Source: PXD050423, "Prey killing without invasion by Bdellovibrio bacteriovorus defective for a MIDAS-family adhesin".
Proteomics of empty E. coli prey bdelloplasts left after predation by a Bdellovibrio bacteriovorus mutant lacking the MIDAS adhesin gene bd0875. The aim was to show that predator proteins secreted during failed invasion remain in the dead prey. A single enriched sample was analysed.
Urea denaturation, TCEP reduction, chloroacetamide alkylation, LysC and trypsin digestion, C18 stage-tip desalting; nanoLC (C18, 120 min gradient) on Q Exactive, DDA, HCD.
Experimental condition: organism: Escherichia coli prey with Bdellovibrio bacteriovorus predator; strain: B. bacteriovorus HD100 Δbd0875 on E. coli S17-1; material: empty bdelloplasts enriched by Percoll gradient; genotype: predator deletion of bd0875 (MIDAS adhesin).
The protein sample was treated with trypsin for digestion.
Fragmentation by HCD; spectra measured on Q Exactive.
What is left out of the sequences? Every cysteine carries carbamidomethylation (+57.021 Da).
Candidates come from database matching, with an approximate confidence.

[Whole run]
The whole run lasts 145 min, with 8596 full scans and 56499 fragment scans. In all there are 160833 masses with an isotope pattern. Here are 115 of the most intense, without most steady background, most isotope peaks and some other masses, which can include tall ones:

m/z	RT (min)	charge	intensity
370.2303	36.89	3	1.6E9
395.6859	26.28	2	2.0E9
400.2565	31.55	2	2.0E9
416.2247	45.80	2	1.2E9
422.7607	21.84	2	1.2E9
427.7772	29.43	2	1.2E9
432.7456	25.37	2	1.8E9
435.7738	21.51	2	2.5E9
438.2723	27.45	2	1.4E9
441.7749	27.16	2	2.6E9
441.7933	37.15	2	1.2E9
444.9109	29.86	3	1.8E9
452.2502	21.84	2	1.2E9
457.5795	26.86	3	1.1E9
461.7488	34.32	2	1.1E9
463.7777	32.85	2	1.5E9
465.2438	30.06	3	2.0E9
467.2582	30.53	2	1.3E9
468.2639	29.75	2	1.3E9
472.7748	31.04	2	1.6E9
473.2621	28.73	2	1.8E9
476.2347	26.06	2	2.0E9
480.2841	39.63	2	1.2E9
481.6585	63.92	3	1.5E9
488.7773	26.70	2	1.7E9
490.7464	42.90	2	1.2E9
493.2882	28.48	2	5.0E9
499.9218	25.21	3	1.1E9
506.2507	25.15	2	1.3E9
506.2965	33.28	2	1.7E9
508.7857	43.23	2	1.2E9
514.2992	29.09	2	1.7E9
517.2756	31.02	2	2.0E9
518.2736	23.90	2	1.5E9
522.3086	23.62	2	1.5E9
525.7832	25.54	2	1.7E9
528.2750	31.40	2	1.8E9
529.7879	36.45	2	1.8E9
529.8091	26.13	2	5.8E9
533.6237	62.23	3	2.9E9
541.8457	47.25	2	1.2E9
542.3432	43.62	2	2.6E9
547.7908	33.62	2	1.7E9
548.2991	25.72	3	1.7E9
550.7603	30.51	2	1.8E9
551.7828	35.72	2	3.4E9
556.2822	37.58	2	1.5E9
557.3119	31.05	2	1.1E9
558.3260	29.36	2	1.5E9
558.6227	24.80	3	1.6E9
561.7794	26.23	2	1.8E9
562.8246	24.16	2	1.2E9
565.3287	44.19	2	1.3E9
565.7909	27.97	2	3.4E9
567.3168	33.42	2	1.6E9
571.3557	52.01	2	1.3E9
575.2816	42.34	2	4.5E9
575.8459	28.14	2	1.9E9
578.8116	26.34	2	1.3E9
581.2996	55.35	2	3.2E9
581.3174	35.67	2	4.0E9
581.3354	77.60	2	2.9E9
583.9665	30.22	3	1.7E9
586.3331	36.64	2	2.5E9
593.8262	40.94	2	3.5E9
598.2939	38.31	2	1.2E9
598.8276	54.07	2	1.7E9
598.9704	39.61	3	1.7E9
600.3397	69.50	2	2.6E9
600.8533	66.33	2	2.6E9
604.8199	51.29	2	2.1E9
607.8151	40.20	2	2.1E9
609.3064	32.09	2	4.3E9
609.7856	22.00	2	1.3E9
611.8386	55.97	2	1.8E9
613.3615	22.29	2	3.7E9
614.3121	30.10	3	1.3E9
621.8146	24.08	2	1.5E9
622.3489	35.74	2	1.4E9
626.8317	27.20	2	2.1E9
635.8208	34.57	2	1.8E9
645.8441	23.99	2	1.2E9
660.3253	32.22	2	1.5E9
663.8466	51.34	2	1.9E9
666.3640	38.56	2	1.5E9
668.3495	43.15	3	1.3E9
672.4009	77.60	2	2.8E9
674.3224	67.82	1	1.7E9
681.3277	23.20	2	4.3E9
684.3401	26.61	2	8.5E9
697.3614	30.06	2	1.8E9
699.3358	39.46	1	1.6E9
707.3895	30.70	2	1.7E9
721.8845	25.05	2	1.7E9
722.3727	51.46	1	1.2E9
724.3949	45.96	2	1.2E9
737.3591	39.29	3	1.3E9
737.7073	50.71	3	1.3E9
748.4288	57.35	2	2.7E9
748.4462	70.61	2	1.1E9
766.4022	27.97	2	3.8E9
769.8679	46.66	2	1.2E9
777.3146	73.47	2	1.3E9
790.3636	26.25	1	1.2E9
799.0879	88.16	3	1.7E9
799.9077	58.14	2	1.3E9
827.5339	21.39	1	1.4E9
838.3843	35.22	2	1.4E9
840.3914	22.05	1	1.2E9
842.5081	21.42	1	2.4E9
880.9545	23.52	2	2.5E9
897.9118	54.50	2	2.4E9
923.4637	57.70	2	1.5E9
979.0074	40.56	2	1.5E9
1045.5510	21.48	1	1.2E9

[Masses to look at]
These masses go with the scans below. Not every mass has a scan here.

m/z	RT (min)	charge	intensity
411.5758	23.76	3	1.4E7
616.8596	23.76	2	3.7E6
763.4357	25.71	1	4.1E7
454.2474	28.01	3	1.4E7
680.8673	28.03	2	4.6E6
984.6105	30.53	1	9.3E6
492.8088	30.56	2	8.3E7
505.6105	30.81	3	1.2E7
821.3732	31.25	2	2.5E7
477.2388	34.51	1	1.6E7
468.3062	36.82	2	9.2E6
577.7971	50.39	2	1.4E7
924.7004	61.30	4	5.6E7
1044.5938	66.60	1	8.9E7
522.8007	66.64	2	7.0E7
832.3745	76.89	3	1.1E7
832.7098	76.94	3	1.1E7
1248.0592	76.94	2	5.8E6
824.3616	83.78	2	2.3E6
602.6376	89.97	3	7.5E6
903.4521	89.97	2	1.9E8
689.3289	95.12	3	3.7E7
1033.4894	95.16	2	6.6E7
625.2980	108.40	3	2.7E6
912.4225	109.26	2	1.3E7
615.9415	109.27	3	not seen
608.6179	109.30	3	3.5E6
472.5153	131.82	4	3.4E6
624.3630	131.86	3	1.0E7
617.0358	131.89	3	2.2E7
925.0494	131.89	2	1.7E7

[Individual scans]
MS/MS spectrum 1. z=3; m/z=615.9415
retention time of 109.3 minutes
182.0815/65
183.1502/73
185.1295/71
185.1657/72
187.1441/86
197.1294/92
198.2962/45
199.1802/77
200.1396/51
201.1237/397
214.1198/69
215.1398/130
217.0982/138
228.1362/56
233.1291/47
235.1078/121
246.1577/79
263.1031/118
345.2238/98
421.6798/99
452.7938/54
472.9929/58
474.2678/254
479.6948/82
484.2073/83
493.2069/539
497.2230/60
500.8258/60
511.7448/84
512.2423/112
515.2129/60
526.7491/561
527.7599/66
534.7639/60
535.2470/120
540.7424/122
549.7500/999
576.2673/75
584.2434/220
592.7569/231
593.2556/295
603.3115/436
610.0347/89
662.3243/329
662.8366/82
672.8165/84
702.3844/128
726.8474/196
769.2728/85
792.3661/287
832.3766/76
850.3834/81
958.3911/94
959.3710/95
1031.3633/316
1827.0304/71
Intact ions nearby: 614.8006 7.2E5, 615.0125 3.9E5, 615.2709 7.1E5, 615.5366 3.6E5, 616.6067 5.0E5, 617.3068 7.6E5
Interpreted peaks: 246.1577 [y2 +AR] | 345.2238 [y3 +V] | 474.2678 [y4 +E] | 603.3115 [y5 +E] | 702.3844 [y6 +V] | 662.3243 [y11^2+] | 726.8474 [y12^2+ +E] | 792.3661 [y13^2+ +M] | 263.1031 [b2 +FD] | 1031.3633 [b8] | 235.1078 [a2]
Likeliest peptide: FDMEIEEDLVEEVAR + a sodium ion in place of a proton (+21.982 Da) (site open) (prob. 90%)

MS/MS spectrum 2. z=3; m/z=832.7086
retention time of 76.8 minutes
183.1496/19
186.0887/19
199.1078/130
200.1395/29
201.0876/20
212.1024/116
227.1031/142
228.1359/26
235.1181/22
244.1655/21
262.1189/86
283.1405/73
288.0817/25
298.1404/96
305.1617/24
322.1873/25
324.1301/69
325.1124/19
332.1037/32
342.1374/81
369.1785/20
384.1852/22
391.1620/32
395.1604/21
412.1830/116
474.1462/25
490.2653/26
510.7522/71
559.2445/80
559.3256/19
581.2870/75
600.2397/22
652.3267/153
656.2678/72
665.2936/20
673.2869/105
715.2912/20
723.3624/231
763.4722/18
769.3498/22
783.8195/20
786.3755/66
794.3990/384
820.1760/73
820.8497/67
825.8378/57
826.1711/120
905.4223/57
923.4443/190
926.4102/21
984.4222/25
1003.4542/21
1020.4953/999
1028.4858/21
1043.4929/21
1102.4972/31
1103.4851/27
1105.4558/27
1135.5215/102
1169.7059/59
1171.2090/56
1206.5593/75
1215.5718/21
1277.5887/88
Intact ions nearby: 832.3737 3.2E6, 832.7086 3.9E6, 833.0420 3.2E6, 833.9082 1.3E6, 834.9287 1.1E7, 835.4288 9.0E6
Interpreted peaks: 322.1873 [y2 +FR] | 581.2870 [y4 +CV] | 652.3267 [y5 +A] | 723.3624 [y6 +A] | 794.3990 [y7 +A] | 923.4443 [y8 +E] | 1020.4953 [y9 +P] | 510.7522 [y9^2+] | 1135.5215 [y10 +D] | 1206.5593 [y11 +A] | 1277.5887 [y12 +A] | 332.1037 [b3 +GNC] | 715.2912 [b7] | 305.1617 [y2-17] | 905.4223 [y8-18] | 186.0887 [internal NA] | 199.1078 [internal TP] | 200.1395 [internal NI-28] | 201.0876 [internal AE] | 212.1024 [internal PN] | 227.1031 [internal PE] | 228.1359 [internal NI] | 262.1189 [internal FN] | 283.1405 [internal PNA] | 298.1404 [internal PEA] | 369.1785 [internal PEAA] | 391.1620 [internal EFN] | 412.1830 [internal PNAE]
Likeliest peptide: GNCTPNAEFNIAADPEAAACVFR selected as M+1 (prob. 98%)

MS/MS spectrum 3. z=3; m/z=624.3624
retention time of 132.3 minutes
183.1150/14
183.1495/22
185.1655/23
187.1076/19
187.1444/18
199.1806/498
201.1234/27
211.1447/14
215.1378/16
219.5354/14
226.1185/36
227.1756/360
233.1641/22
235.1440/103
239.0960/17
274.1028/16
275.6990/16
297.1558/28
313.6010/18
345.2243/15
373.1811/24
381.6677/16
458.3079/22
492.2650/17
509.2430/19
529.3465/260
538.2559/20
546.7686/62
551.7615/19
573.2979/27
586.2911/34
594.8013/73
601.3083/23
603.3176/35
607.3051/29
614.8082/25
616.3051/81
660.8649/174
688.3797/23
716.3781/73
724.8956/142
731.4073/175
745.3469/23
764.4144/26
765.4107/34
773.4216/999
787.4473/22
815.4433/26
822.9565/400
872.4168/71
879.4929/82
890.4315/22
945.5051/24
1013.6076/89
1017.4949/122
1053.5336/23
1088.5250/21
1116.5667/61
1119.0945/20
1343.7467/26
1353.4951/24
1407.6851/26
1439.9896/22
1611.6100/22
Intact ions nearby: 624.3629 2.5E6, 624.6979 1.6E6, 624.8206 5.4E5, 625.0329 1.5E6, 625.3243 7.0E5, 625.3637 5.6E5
Interpreted peaks: 345.2243 [y3 +VAR] | 458.3079 [y4 +L] | 529.3465 [y5 +A] | 660.8649 [y13^2+] | 724.8956 [y14^2+ +Q] | 773.4216 [y15^2+ +P] | 822.9565 [y16^2+ +V] | 879.4929 [y17^2+ +I] | 227.1756 [b2 +II] | 716.3781 [y14-17^2+] | 764.4144 [y15-18^2+] | 199.1806 [a2] | 187.1076 [internal VS] | 226.1185 [internal PQ] | 297.1558 [internal PQA]
Likeliest peptide: IIVPQALVNAVSDALVAR and a sodium ion in place of a proton (+21.982 Da), position not fixed by the fragments (prob. 40%)

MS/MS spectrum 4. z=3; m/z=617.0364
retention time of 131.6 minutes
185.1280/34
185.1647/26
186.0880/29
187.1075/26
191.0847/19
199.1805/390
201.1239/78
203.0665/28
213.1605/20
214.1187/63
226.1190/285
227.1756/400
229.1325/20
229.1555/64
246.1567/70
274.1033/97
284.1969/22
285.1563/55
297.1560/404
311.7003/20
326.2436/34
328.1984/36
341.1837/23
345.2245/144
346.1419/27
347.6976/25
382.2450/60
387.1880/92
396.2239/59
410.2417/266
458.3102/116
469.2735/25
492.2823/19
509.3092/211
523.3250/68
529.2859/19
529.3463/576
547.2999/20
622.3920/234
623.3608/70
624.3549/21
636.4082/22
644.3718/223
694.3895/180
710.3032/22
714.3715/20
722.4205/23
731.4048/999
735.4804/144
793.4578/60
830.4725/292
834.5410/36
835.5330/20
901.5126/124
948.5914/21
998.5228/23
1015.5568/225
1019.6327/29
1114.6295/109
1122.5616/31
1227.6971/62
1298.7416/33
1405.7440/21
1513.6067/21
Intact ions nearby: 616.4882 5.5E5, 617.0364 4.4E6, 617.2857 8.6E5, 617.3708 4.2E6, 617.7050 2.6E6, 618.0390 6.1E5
Interpreted peaks: 246.1567 [y2 +AR] | 345.2245 [y3 +V] | 458.3102 [y4 +L] | 529.3463 [y5 +A] | 644.3718 [y6 +D] | 731.4048 [y7 +S] | 830.4725 [y8 +V] | 901.5126 [y9 +A] | 1015.5568 [y10 +N] | 1114.6295 [y11 +V] | 1227.6971 [y12 +L] | 1298.7416 [y13 +A] | 227.1756 [b2 +II] | 326.2436 [b3 +V] | 622.3920 [b6 +PQA] | 735.4804 [b7 +L] | 834.5410 [b8 +V] | 948.5914 [b9 +N] | 1019.6327 [b10 +A] | 229.1325 [y2-17] | 328.1984 [y3-17] | 714.3715 [y7-17] | 998.5228 [y10-17] | 199.1805 [a2] | 185.1280 [internal AL] | 185.1647 [internal IV-28] | 186.0880 [internal NA] | 187.1075 [internal VS] | 203.0665 [internal SD] | 213.1605 [internal IV] | 214.1187 [internal VN] | 226.1190 [internal PQ] | 274.1033 [internal SDA] | 284.1969 [internal ALV] | 285.1563 [internal VNA] | 297.1560 [internal PQA] | 387.1880 [internal SDAL] | 396.2239 [internal VPQA] | 410.2417 [internal PQAL] | 509.3092 [internal PQALV]
Likeliest peptide: IIVPQALVNAVSDALVAR (prob. 99%)

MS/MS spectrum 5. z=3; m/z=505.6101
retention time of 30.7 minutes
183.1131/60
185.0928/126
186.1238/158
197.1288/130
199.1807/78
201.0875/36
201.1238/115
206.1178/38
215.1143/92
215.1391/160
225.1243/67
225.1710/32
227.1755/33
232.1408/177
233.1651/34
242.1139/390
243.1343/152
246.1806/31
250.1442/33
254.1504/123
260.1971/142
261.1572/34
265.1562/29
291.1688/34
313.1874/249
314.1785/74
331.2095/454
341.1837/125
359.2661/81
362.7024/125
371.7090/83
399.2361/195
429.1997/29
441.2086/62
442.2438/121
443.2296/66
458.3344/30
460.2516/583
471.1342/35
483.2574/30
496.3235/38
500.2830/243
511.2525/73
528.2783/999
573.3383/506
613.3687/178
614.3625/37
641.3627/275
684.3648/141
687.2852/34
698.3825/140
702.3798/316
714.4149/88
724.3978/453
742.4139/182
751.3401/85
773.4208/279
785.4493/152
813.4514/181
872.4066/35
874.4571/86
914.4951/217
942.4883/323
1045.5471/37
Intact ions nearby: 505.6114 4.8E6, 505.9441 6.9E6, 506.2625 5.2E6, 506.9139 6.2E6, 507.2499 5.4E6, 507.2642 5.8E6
Interpreted peaks: 232.1408 [y2 +GR] | 331.2095 [y3 +V] | 460.2516 [y4 +E] | 573.3383 [y5 +I] | 702.3798 [y6 +E] | 773.4208 [y7 +A] | 874.4571 [y8 +T] | 399.2361 [b3 +RIE] | 528.2783 [b4 +E] | 641.3627 [b5 +I] | 742.4139 [b6 +T] | 371.7090 [b6^2+] | 813.4514 [b7 +A] | 942.4883 [b8 +E] | 215.1143 [y2-17] | 442.2438 [y4-18] | 443.2296 [y4-17] | 684.3648 [y6-18] | 511.2525 [b4-17] | 724.3978 [b6-18] | 362.7024 [b6-18^2+] | 500.2830 [a4] | 613.3687 [a5] | 714.4149 [a6] | 785.4493 [a7] | 914.4951 [a8] | 197.1288 [internal IT-18] | 201.0875 [internal AE] | 215.1391 [internal IT] | 225.1243 [internal IE-18] | 243.1343 [internal IE]
Likeliest peptide: RIEEITAEIEVGR (prob. 99%)

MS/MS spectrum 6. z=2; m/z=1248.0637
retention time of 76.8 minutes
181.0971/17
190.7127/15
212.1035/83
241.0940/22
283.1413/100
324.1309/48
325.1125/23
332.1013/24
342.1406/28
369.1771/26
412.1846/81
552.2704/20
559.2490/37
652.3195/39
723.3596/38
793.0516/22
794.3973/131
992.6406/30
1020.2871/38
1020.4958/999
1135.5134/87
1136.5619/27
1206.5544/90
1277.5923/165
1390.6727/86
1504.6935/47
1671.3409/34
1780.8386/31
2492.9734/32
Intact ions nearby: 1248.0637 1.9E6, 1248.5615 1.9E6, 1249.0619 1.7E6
Interpreted peaks: 652.3195 [y5] | 723.3596 [y6 +A] | 794.3973 [y7 +A] | 1020.4958 [y9 +PE] | 1135.5134 [y10 +D] | 1206.5544 [y11 +A] | 1277.5923 [y12 +A] | 1390.6727 [y13 +I] | 1780.8386 [y16 +EFN] | 332.1013 [b3 +GNC] | 212.1035 [internal PN] | 283.1413 [internal PNA] | 369.1771 [internal PEAA] | 412.1846 [internal PNAE] | 559.2490 [internal PNAEF]
Likeliest peptide: GNCTPNAEFNIAADPEAAACVFR (prob. 99%)

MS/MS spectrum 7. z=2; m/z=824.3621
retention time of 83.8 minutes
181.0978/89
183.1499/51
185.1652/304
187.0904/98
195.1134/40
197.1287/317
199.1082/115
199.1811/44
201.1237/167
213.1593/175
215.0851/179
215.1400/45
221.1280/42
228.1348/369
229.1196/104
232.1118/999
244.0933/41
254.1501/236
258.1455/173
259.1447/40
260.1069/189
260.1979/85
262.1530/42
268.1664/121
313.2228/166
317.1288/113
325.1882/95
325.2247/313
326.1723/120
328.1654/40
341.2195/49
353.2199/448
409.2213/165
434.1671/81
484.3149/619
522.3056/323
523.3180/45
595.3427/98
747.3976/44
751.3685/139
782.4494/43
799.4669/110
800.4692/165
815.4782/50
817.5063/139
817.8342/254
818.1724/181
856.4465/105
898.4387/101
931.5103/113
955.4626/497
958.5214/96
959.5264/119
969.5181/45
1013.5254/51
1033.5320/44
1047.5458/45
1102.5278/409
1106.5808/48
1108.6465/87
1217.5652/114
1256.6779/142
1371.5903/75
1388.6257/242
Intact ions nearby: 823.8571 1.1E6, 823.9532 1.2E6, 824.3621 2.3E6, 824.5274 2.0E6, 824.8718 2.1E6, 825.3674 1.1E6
Interpreted peaks: 262.1530 [y2 +SR] | 409.2213 [y3 +F] | 522.3056 [y4 +I] | 751.3685 [y6 +ND] | 898.4387 [y7 +F] | 955.4626 [y8 +G] | 1102.5278 [y9 +F] | 1217.5652 [y10 +D] | 1388.6257 [y12 +GN] | 260.1069 [b2 +CV] | 317.1288 [b3 +G] | 1371.5903 [y12-17] | 232.1118 [a2] | 434.1671 [internal GNDF]
Likeliest peptide: CVGNDFGFNDIFSR (prob. 99%)

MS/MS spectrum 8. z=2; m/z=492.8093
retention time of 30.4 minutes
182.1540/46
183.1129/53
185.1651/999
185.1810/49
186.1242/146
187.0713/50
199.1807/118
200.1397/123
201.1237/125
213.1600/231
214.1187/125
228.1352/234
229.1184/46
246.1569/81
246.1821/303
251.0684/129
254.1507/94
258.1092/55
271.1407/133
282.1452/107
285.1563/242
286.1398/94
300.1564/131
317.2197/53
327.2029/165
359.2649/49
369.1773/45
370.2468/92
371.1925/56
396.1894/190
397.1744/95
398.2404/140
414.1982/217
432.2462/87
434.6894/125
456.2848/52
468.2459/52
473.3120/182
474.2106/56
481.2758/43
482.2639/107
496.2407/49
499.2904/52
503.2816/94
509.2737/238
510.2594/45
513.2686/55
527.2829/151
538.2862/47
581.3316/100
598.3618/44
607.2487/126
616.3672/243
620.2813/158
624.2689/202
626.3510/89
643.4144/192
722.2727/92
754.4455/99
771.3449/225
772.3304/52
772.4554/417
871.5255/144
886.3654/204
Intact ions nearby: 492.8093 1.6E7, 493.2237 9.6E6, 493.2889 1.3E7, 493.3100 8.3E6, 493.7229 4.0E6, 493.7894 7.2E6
Interpreted peaks: 246.1821 [y2 +VK] | 359.2649 [y3 +L] | 473.3120 [y4 +N] | 643.4144 [y6 +GI] | 772.4554 [y7 +E] | 871.5255 [y8 +V] | 213.1600 [b2 +IV] | 626.3510 [b6] | 456.2848 [y4-17] | 754.4455 [y7-18] | 185.1651 [a2] | 282.1452 [internal EGI-18] | 285.1563 [internal GIN] | 286.1398 [internal VEG] | 300.1564 [internal EGI] | 327.2029 [internal NLV] | 398.2404 [internal GINL] | 414.1982 [internal EGIN]
Likeliest peptide: IVEGINLVK (prob. 99%)

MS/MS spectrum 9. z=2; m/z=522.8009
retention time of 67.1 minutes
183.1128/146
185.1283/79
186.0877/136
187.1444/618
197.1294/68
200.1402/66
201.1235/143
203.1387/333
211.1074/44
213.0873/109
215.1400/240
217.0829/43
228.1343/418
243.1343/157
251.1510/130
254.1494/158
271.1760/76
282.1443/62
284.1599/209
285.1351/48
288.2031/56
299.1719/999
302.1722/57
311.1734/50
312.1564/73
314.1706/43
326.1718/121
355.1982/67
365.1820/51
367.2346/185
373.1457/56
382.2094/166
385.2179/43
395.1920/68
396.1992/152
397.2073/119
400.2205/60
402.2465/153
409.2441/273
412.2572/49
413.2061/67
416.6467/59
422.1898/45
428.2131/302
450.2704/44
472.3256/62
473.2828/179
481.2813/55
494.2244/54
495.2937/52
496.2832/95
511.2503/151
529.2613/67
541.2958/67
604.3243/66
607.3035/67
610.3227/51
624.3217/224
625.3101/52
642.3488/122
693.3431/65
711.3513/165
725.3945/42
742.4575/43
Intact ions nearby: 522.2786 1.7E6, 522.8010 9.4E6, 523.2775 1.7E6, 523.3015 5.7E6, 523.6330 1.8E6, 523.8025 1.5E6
Interpreted peaks: 203.1387 [y2 +IA] | 228.1343 [b2 +IN] | 299.1719 [b3 +A] | 412.2572 [b4 +L] | 541.2958 [b5 +E] | 642.3488 [b6 +T] | 185.1283 [y2-18] | 211.1074 [b2-17] | 282.1443 [b3-17] | 625.3101 [b6-17] | 200.1402 [a2] | 271.1760 [a3] | 284.1599 [internal TVT-18] | 302.1722 [internal TVT] | 314.1706 [internal ALE] | 428.2131 [internal NALE]
Likeliest peptide: INALETVTIA (prob. 99%)

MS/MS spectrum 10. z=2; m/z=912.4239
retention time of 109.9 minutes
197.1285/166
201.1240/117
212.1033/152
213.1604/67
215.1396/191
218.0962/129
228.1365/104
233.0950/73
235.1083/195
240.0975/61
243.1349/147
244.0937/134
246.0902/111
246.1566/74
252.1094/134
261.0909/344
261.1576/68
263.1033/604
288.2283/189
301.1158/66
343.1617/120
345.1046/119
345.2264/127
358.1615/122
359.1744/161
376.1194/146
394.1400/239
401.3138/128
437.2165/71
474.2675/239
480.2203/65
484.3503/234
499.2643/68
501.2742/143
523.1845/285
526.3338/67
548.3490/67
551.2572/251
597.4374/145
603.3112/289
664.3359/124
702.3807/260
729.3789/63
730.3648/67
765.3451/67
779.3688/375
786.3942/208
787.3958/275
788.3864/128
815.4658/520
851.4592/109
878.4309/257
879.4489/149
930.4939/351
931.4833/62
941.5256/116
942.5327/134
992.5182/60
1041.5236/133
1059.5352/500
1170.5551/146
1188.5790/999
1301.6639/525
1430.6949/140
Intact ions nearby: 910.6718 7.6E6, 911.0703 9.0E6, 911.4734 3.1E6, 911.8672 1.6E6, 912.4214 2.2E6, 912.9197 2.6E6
Relative to scan 1, this peptide measures about 21.97 Da lighter. The peaks in common include scan 1's b2, y2, y3, y4, y5 and y6.
Interpreted peaks: 246.1566 [y2 +AR] | 345.2264 [y3 +V] | 474.2675 [y4 +E] | 603.3112 [y5 +E] | 702.3807 [y6 +V] | 815.4658 [y7 +L] | 930.4939 [y8 +D] | 1059.5352 [y9 +E] | 1188.5790 [y10 +E] | 1301.6639 [y11 +I] | 1430.6949 [y12 +E] | 263.1033 [b2 +FD] | 394.1400 [b3 +M] | 523.1845 [b4 +E] | 1041.5236 [y9-18] | 235.1083 [a2] | 213.1604 [internal LV] | 215.1396 [internal EI-28] | 233.0950 [internal ME-28] | 243.1349 [internal EI] | 261.0909 [internal ME] | 358.1615 [internal EDL] | 376.1194 [internal DME]
Likeliest peptide: FDMEIEEDLVEEVAR (prob. 99%)

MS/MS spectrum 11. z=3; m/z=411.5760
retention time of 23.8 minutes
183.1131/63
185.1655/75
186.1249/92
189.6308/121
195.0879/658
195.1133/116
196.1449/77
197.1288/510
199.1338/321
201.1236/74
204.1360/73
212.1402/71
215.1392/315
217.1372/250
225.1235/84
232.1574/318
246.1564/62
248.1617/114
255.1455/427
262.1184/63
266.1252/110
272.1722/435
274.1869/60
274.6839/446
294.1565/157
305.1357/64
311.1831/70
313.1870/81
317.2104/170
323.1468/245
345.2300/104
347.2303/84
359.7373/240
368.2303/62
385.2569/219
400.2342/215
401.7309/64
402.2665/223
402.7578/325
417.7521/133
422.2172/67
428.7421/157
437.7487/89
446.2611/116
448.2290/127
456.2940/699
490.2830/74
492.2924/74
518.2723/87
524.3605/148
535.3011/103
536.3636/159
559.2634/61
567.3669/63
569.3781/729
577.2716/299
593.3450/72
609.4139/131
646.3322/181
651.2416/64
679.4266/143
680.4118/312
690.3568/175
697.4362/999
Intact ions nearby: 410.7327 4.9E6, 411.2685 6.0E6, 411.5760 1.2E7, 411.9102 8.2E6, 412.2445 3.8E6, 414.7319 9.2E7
Interpreted peaks: 272.1722 [y2 +PR] | 385.2569 [y3 +L] | 456.2940 [y4 +A] | 569.3781 [y5 +L] | 697.4362 [y6 +Q] | 417.7521 [y7^2+ +H] | 446.2611 [y8^2+ +G] | 255.1455 [y2-17] | 368.2303 [y3-17] | 680.4118 [y6-17] | 437.7487 [y8-17^2+] | 225.1235 [b2-18] | 518.2723 [b5-18] | 646.3322 [b6-18] | 215.1392 [a2] | 294.1565 [internal VGH] | 313.1870 [internal QLA] | 323.1468 [internal GHQ] | 422.2172 [internal VGHQ]
Likeliest peptide: ELVGHQLALPR (prob. 99%)

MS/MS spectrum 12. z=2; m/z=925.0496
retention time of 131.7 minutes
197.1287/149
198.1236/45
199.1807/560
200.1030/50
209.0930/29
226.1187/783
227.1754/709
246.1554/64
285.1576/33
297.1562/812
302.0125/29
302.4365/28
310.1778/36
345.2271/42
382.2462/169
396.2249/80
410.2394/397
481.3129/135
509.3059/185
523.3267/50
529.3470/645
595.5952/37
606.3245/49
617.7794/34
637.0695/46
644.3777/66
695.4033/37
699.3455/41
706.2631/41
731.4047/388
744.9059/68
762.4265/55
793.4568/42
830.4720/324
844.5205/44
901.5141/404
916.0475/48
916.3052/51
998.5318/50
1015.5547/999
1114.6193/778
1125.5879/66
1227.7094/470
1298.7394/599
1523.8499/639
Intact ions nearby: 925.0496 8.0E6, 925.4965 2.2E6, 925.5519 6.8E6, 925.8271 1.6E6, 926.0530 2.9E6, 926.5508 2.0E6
The same neutral mass as scan 4, in a different charge state and at about the same time. Shared peaks include scan 4's y6, y7, y8, y9, y10, y11, y12 and y13.
Interpreted peaks: 246.1554 [y2 +AR] | 345.2271 [y3 +V] | 529.3470 [y5 +AL] | 644.3777 [y6 +D] | 731.4047 [y7 +S] | 830.4720 [y8 +V] | 901.5141 [y9 +A] | 1015.5547 [y10 +N] | 1114.6193 [y11 +V] | 1227.7094 [y12 +L] | 1298.7394 [y13 +A] | 1523.8499 [y15 +PQ] | 762.4265 [y15^2+] | 227.1754 [b2 +II] | 998.5318 [y10-17] | 199.1807 [a2] | 916.0475 [prec-18^2+] | 197.1287 [internal VP] | 198.1236 [internal PQ-28] | 200.1030 [internal QA] | 226.1187 [internal PQ] | 285.1576 [internal VNA] | 297.1562 [internal PQA] | 396.2249 [internal VPQA] | 410.2394 [internal PQAL] | 509.3059 [internal PQALV]
Likeliest peptide: IIVPQALVNAVSDALVAR (prob. 99%)

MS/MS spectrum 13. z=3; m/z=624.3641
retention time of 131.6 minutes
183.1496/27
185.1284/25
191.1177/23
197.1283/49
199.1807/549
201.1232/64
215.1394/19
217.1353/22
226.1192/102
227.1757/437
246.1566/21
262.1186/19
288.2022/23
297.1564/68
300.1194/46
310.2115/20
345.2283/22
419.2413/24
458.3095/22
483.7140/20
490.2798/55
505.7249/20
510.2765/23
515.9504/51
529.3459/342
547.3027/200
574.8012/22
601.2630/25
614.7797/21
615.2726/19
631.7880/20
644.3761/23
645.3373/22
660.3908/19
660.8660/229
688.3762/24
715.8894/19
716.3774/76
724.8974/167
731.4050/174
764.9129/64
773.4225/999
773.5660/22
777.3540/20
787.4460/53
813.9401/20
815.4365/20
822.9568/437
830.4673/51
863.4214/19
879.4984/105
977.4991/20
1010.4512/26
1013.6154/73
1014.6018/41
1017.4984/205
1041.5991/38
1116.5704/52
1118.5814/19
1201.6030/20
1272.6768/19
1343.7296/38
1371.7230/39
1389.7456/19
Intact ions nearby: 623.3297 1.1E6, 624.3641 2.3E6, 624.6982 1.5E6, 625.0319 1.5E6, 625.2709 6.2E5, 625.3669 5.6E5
Interpreted peaks: no ion series assigned
Likeliest peptide: none found

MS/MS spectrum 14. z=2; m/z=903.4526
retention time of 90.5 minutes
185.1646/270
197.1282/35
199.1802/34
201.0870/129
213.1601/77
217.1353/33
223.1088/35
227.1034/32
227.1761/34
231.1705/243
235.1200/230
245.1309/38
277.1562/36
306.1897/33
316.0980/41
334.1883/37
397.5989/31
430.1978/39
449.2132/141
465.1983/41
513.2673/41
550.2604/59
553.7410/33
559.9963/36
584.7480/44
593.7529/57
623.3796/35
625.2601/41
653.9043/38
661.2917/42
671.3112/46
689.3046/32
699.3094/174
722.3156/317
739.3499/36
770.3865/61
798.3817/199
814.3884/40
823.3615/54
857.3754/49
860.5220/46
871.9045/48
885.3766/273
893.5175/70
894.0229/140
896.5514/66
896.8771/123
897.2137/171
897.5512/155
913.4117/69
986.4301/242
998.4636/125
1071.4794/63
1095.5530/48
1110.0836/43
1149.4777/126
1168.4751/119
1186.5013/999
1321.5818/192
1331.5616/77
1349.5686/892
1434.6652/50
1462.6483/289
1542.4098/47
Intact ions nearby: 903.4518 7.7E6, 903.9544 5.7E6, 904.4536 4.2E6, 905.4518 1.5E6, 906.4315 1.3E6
Interpreted peaks: 231.1705 [y2 +VL] | 201.0870 [b2 +AE] | 465.1983 [b4 +YT] | 699.3094 [b6 +PH] | 798.3817 [b7 +V] | 913.4117 [b8 +D] | 1071.4794 [b10 +TG] | 1186.5013 [b11 +D] | 593.7529 [b11^2+] | 1349.5686 [b12 +Y] | 1462.6483 [b13 +I] | 213.1601 [y2-18] | 584.7480 [b11-18^2+] | 1331.5616 [b12-18] | 671.3112 [a6] | 770.3865 [a7] | 199.1802 [internal II-28] | 227.1761 [internal II] | 235.1200 [internal PH] | 277.1562 [internal YI] | 334.1883 [internal PHV] | 449.2132 [internal PHVD] | 550.2604 [internal PHVDT]
Likeliest peptide: AEYTPHVDTGDYIIVL (prob. 99%)

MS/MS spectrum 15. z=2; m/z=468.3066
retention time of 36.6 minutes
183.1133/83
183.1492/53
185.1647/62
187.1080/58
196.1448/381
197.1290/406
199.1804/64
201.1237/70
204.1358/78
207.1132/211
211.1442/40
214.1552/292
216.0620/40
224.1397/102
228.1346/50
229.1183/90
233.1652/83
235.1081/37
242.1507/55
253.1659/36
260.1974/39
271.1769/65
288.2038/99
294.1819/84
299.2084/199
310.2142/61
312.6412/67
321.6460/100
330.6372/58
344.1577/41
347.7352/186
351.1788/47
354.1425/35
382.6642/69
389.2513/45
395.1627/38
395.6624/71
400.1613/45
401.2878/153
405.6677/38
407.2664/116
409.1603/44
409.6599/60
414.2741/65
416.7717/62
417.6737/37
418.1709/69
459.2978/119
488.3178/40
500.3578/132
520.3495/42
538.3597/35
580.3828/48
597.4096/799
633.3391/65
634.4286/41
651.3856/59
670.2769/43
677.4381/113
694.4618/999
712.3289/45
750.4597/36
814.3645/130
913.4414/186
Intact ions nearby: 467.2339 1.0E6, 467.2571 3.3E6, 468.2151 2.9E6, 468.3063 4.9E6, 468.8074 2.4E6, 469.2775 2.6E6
Interpreted peaks: 288.2038 [y2 +LR] | 401.2878 [y3 +I] | 500.3578 [y4 +V] | 597.4096 [y5 +P] | 299.2084 [y5^2+] | 694.4618 [y6 +P] | 347.7352 [y6^2+] | 242.1507 [b2 +QL] | 271.1769 [y2-17] | 580.3828 [y5-17] | 677.4381 [y6-17] | 224.1397 [b2-18] | 214.1552 [a2] | 459.2978 [prec-18^2+] | 183.1492 [internal LP-28] | 197.1290 [internal PV] | 211.1442 [internal LP] | 294.1819 [internal PPV] | 310.2142 [internal PVI] | 407.2664 [internal LPPV] | 520.3495 [internal PPVIL]
Likeliest peptide: QLPPVILR (prob. 99%)

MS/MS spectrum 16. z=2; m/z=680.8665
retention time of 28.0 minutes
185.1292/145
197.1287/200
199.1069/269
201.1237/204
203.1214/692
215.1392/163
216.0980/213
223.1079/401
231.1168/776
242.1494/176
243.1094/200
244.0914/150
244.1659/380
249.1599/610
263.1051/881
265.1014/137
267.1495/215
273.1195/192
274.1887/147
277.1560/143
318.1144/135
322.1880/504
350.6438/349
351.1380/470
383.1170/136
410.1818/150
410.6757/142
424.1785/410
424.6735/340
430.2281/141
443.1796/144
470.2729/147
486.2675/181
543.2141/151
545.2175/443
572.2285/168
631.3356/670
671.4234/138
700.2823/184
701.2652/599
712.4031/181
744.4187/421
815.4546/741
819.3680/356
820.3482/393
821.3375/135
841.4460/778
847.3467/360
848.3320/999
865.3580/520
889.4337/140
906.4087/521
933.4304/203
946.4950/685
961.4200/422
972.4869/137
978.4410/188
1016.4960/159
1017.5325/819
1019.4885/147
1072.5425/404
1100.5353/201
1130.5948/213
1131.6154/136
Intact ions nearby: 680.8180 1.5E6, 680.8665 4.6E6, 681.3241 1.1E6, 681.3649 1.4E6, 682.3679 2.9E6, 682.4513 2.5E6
Interpreted peaks: 244.1659 [y2 +PK] | 631.3356 [y5 +ACR] | 744.4187 [y6 +I] | 815.4546 [y7 +A] | 946.4950 [y8 +M] | 1017.5325 [y9 +A] | 231.1168 [b2 +VM] | 1100.5353 [b10-17] | 203.1214 [a2]
Likeliest peptide: VMIAMAIACRPK (prob. 99%)

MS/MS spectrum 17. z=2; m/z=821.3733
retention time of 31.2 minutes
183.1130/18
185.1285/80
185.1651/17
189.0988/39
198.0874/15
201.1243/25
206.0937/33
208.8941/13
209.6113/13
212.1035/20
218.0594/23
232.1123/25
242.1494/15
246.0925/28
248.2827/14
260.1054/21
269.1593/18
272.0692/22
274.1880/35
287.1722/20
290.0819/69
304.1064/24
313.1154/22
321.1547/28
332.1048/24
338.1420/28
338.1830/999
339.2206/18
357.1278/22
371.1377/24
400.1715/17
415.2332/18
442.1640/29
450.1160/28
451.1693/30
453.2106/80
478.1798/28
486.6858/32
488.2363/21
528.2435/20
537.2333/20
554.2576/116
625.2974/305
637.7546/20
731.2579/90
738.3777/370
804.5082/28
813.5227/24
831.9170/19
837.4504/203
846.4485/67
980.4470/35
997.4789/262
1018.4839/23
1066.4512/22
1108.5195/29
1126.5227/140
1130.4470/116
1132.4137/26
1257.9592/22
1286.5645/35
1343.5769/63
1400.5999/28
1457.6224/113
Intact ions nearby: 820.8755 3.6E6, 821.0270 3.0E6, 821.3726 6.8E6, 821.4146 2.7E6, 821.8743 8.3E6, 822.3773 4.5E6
Interpreted peaks: 338.1830 [y2 +YR] | 453.2106 [y3 +D] | 554.2576 [y4 +T] | 625.2974 [y5 +A] | 738.3777 [y6 +L] | 837.4504 [y7 +V] | 997.4789 [y8 +C] | 1126.5227 [y9 +E] | 1286.5645 [y10 +C] | 1343.5769 [y11 +G] | 1400.5999 [y12 +G] | 1457.6224 [y13 +G] | 185.1285 [b2 +AL] | 242.1494 [b3 +G] | 321.1547 [y2-17] | 537.2333 [y4-17] | 980.4470 [y8-17] | 1108.5195 [y9-18] | 218.0594 [internal GC] | 232.1123 [internal CV-28] | 260.1054 [internal CV] | 272.0692 [internal CE-18] | 290.0819 [internal CE] | 332.1048 [internal GGGC] | 450.1160 [internal CEC]
Likeliest peptide: ALGGGCECVLATDYR (prob. 99%)

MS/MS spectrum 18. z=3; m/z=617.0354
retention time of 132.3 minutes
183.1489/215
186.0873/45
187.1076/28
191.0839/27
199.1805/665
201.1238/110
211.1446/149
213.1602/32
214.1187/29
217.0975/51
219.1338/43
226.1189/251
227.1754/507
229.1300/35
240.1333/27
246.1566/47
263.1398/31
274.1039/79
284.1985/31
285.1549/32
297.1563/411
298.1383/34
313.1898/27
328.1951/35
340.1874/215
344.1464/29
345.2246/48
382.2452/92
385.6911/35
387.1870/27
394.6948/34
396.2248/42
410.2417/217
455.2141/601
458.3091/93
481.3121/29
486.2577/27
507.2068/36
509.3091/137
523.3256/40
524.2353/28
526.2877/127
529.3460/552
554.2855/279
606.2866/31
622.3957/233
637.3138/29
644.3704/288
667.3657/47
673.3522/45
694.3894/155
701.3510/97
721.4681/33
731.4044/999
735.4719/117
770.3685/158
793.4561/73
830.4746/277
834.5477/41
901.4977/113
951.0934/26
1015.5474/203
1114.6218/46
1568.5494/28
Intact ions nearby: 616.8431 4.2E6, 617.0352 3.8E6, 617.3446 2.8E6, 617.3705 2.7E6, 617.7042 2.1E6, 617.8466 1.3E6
Same neutral mass as scan 12, at another charge. Recurring here: scan 12's y2, y3, y5, y6, y7, y8, y10 and y11.
Interpreted peaks: 246.1566 [y2 +AR] | 345.2246 [y3 +V] | 458.3091 [y4 +L] | 529.3460 [y5 +A] | 644.3704 [y6 +D] | 731.4044 [y7 +S] | 830.4746 [y8 +V] | 1015.5474 [y10 +NA] | 1114.6218 [y11 +V] | 227.1754 [b2 +II] | 622.3957 [b6] | 735.4719 [b7 +L] | 834.5477 [b8 +V] | 229.1300 [y2-17] | 328.1951 [y3-17] | 199.1805 [a2] | 186.0873 [internal NA] | 187.1076 [internal VS] | 213.1602 [internal IV] | 214.1187 [internal VN] | 226.1189 [internal PQ] | 274.1039 [internal SDA] | 284.1985 [internal ALV] | 285.1549 [internal VNA] | 297.1563 [internal PQA] | 313.1898 [internal QAL] | 387.1870 [internal SDAL] | 396.2248 [internal VPQA] | 410.2417 [internal PQAL] | 509.3091 [internal PQALV]
Likeliest peptide: IIVPQALVNAVSDALVAR (prob. 99%)

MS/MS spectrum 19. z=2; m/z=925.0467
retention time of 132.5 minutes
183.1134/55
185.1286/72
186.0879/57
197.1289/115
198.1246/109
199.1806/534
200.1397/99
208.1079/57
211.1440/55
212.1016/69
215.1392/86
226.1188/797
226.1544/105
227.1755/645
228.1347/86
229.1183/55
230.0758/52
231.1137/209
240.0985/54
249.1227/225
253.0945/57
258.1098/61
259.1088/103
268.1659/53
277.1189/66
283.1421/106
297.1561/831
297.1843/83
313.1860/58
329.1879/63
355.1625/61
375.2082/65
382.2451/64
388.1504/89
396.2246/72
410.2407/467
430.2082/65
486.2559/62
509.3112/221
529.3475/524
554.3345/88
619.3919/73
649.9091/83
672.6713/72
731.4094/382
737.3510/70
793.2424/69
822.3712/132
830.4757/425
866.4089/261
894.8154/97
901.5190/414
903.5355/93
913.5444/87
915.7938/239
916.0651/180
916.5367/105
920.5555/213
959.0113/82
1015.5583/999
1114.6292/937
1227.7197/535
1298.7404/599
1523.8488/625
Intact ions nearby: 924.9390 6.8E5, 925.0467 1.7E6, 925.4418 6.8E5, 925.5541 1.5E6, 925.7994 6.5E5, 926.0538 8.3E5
The same neutral mass as scan 18, at another charge and at about the same time. Shared peaks include scan 18's b2, y5, y7, y8, y10 and y11.
Interpreted peaks: 529.3475 [y5] | 731.4094 [y7 +SD] | 830.4757 [y8 +V] | 901.5190 [y9 +A] | 1015.5583 [y10 +N] | 1114.6292 [y11 +V] | 1227.7197 [y12 +L] | 1298.7404 [y13 +A] | 1523.8488 [y15 +PQ] | 227.1755 [b2 +II] | 199.1806 [a2] | 916.5367 [prec-17^2+] | 185.1286 [internal AL] | 186.0879 [internal NA] | 197.1289 [internal VP] | 198.1246 [internal PQ-28] | 226.1188 [internal PQ] | 297.1561 [internal PQA] | 313.1860 [internal QAL] | 396.2246 [internal VPQA] | 410.2407 [internal PQAL] | 509.3112 [internal PQALV]
Likeliest peptide: IIVPQALVNAVSDALVAR (prob. 99%)

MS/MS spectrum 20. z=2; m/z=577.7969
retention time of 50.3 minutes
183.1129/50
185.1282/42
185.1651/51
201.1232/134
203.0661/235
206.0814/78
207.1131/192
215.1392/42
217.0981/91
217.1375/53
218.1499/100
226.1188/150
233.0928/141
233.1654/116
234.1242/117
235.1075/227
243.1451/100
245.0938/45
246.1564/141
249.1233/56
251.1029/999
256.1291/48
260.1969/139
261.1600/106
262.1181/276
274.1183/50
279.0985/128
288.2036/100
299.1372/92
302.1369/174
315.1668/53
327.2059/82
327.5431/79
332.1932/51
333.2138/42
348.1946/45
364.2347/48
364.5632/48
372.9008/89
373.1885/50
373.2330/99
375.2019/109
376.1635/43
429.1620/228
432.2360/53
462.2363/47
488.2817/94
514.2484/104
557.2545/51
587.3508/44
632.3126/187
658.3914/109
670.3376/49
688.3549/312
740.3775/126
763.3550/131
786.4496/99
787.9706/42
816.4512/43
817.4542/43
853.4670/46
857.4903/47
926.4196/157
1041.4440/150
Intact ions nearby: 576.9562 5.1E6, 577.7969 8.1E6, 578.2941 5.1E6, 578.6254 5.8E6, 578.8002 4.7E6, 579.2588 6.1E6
Interpreted peaks: 218.1499 [y2 +KA] | 332.1932 [y3 +N] | 740.3775 [y6 +FNF] | 853.4670 [y7 +L] | 203.0661 [b2 +SD] | 302.1369 [b3 +V] | 201.1232 [y2-17] | 315.1668 [y3-17] | 462.2363 [y4-17]
Likeliest peptide: SDVLFNFNKA (prob. 80%)

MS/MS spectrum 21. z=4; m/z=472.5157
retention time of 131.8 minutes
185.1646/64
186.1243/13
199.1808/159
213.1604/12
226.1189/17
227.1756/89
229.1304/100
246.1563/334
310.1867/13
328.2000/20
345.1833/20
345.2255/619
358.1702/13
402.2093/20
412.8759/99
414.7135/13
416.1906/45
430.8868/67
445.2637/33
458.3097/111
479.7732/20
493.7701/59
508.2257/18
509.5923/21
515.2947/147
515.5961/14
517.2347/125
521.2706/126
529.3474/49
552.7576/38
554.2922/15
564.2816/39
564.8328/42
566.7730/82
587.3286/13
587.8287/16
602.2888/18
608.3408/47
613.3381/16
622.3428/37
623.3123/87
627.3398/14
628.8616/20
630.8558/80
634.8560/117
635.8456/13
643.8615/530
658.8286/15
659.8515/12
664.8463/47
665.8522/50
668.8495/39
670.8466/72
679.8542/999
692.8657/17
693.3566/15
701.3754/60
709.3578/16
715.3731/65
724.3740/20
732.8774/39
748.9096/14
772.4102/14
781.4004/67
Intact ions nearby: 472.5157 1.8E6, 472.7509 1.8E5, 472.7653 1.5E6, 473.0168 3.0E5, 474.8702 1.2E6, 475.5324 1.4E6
Interpreted peaks: 246.1563 [y2 +AR] | 345.2255 [y3 +V] | 458.3097 [y4 +L] | 529.3474 [y5 +A] | 668.8495 [y13^2+] | 732.8774 [y14^2+ +Q] | 781.4004 [y15^2+ +P] | 227.1756 [b2 +II] | 229.1304 [y2-17] | 328.2000 [y3-17] | 199.1808 [a2]
Likeliest peptide: IIVPQALVNAVSDALVAR plus a calcium ion in place of two protons (+37.947 Da), site not determined (prob. 40%)

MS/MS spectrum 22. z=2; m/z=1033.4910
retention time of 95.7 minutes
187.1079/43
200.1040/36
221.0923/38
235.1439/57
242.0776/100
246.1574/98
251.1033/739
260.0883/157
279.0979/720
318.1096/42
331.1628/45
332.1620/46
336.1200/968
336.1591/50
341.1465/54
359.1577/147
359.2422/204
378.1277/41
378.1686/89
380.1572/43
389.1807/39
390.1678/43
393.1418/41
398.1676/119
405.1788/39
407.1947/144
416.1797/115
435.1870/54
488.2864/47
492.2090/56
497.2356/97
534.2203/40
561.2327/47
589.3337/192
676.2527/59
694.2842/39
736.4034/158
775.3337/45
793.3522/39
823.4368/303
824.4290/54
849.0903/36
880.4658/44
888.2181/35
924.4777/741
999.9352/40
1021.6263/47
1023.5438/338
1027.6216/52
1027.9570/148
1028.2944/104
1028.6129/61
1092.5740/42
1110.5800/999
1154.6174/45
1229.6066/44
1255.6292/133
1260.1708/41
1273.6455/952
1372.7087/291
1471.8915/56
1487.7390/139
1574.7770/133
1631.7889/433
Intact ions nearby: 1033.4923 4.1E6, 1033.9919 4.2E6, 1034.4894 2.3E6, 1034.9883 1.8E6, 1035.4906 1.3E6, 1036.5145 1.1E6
Interpreted peaks: 246.1574 [y2 +AR] | 359.2422 [y3 +L] | 488.2864 [y4 +E] | 589.3337 [y5 +T] | 736.4034 [y6 +F] | 823.4368 [y7 +S] | 924.4777 [y8 +T] | 1023.5438 [y9 +V] | 1110.5800 [y10 +S] | 1273.6455 [y11 +Y] | 1372.7087 [y12 +V] | 1487.7390 [y13 +D] | 1574.7770 [y14 +S] | 1631.7889 [y15 +G] | 279.0979 [b2 +DY] | 336.1200 [b3 +G] | 435.1870 [b4 +V] | 492.2090 [b5 +G] | 1092.5740 [y10-18] | 1255.6292 [y11-18] | 318.1096 [b3-18] | 561.2327 [b6-18] | 676.2527 [b7-18] | 775.3337 [b8-18] | 251.1033 [a2] | 407.1947 [a4] | 187.1079 [internal SV] | 221.0923 [internal YG] | 242.0776 [internal GSD-18] | 260.0883 [internal GSD] | 359.1577 [internal VGSD] | 378.1686 [internal DVY]
Likeliest peptide: DYGVGSDVYSVTSFTELAR (prob. 99%)

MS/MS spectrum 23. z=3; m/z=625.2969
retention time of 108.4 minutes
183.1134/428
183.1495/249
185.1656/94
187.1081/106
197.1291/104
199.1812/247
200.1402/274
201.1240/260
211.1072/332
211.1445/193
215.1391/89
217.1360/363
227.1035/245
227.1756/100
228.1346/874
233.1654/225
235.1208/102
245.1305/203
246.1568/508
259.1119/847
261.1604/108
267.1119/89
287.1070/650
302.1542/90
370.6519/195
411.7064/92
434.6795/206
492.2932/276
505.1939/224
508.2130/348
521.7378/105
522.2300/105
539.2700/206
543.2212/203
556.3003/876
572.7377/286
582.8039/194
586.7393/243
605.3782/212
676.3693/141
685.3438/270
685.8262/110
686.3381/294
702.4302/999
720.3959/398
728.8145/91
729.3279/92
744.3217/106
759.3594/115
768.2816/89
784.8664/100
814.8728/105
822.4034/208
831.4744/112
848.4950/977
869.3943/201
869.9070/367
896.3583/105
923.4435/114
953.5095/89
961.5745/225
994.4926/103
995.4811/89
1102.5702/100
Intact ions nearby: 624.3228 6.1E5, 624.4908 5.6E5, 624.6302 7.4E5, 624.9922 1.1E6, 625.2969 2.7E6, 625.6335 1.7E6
Interpreted peaks: 492.2932 [y4] | 605.3782 [y5 +L] | 702.4302 [y6 +P] | 831.4744 [y7 +E] | 685.8262 [y11^2+] | 759.3594 [y12^2+ +F] | 228.1346 [b2 +LN] | 768.2816 [b6] | 814.8728 [y13-18^2+] | 211.1072 [b2-17] | 200.1402 [a2]
Likeliest peptide: LNEFPEQFEPLFGLR plus a calcium ion in place of two protons (+37.947 Da), site not determined (prob. 90%)

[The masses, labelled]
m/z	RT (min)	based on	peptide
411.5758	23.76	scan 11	ELVGHQLALPR
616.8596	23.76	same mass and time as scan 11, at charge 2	ELVGHQLALPR
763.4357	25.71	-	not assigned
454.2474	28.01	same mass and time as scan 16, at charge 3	VMIAMAIACRPK
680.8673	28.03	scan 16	VMIAMAIACRPK
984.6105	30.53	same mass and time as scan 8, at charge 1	IVEGINLVK
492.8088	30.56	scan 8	IVEGINLVK
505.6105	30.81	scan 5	RIEEITAEIEVGR
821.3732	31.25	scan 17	ALGGGCECVLATDYR
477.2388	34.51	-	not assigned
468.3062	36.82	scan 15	QLPPVILR
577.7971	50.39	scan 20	SDVLFNFNKA (uncertain)
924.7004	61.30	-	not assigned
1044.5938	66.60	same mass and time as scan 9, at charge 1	INALETVTIA
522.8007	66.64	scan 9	INALETVTIA
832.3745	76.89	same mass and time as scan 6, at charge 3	GNCTPNAEFNIAADPEAAACVFR
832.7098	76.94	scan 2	GNCTPNAEFNIAADPEAAACVFR selected as M+1
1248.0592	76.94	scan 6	GNCTPNAEFNIAADPEAAACVFR
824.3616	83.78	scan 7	CVGNDFGFNDIFSR
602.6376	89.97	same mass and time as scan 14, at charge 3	AEYTPHVDTGDYIIVL
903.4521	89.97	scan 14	AEYTPHVDTGDYIIVL
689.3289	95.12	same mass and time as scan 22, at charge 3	DYGVGSDVYSVTSFTELAR
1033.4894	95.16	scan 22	DYGVGSDVYSVTSFTELAR
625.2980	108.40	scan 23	LNEFPEQFEPLFGLR + a calcium ion in place of two protons (+37.947 Da) (site open)
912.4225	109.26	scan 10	FDMEIEEDLVEEVAR
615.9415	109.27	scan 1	FDMEIEEDLVEEVAR and a sodium ion in place of a proton (+21.982 Da), position not fixed by the fragments
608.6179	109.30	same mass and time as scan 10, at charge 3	FDMEIEEDLVEEVAR
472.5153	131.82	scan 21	IIVPQALVNAVSDALVAR with a calcium ion in place of two protons (+37.947 Da); the site is not settled (only a guess)
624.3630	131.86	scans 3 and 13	IIVPQALVNAVSDALVAR plus a sodium ion in place of a proton (+21.982 Da), site not determined (only a guess)
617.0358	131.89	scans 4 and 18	IIVPQALVNAVSDALVAR
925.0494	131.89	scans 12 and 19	IIVPQALVNAVSDALVAR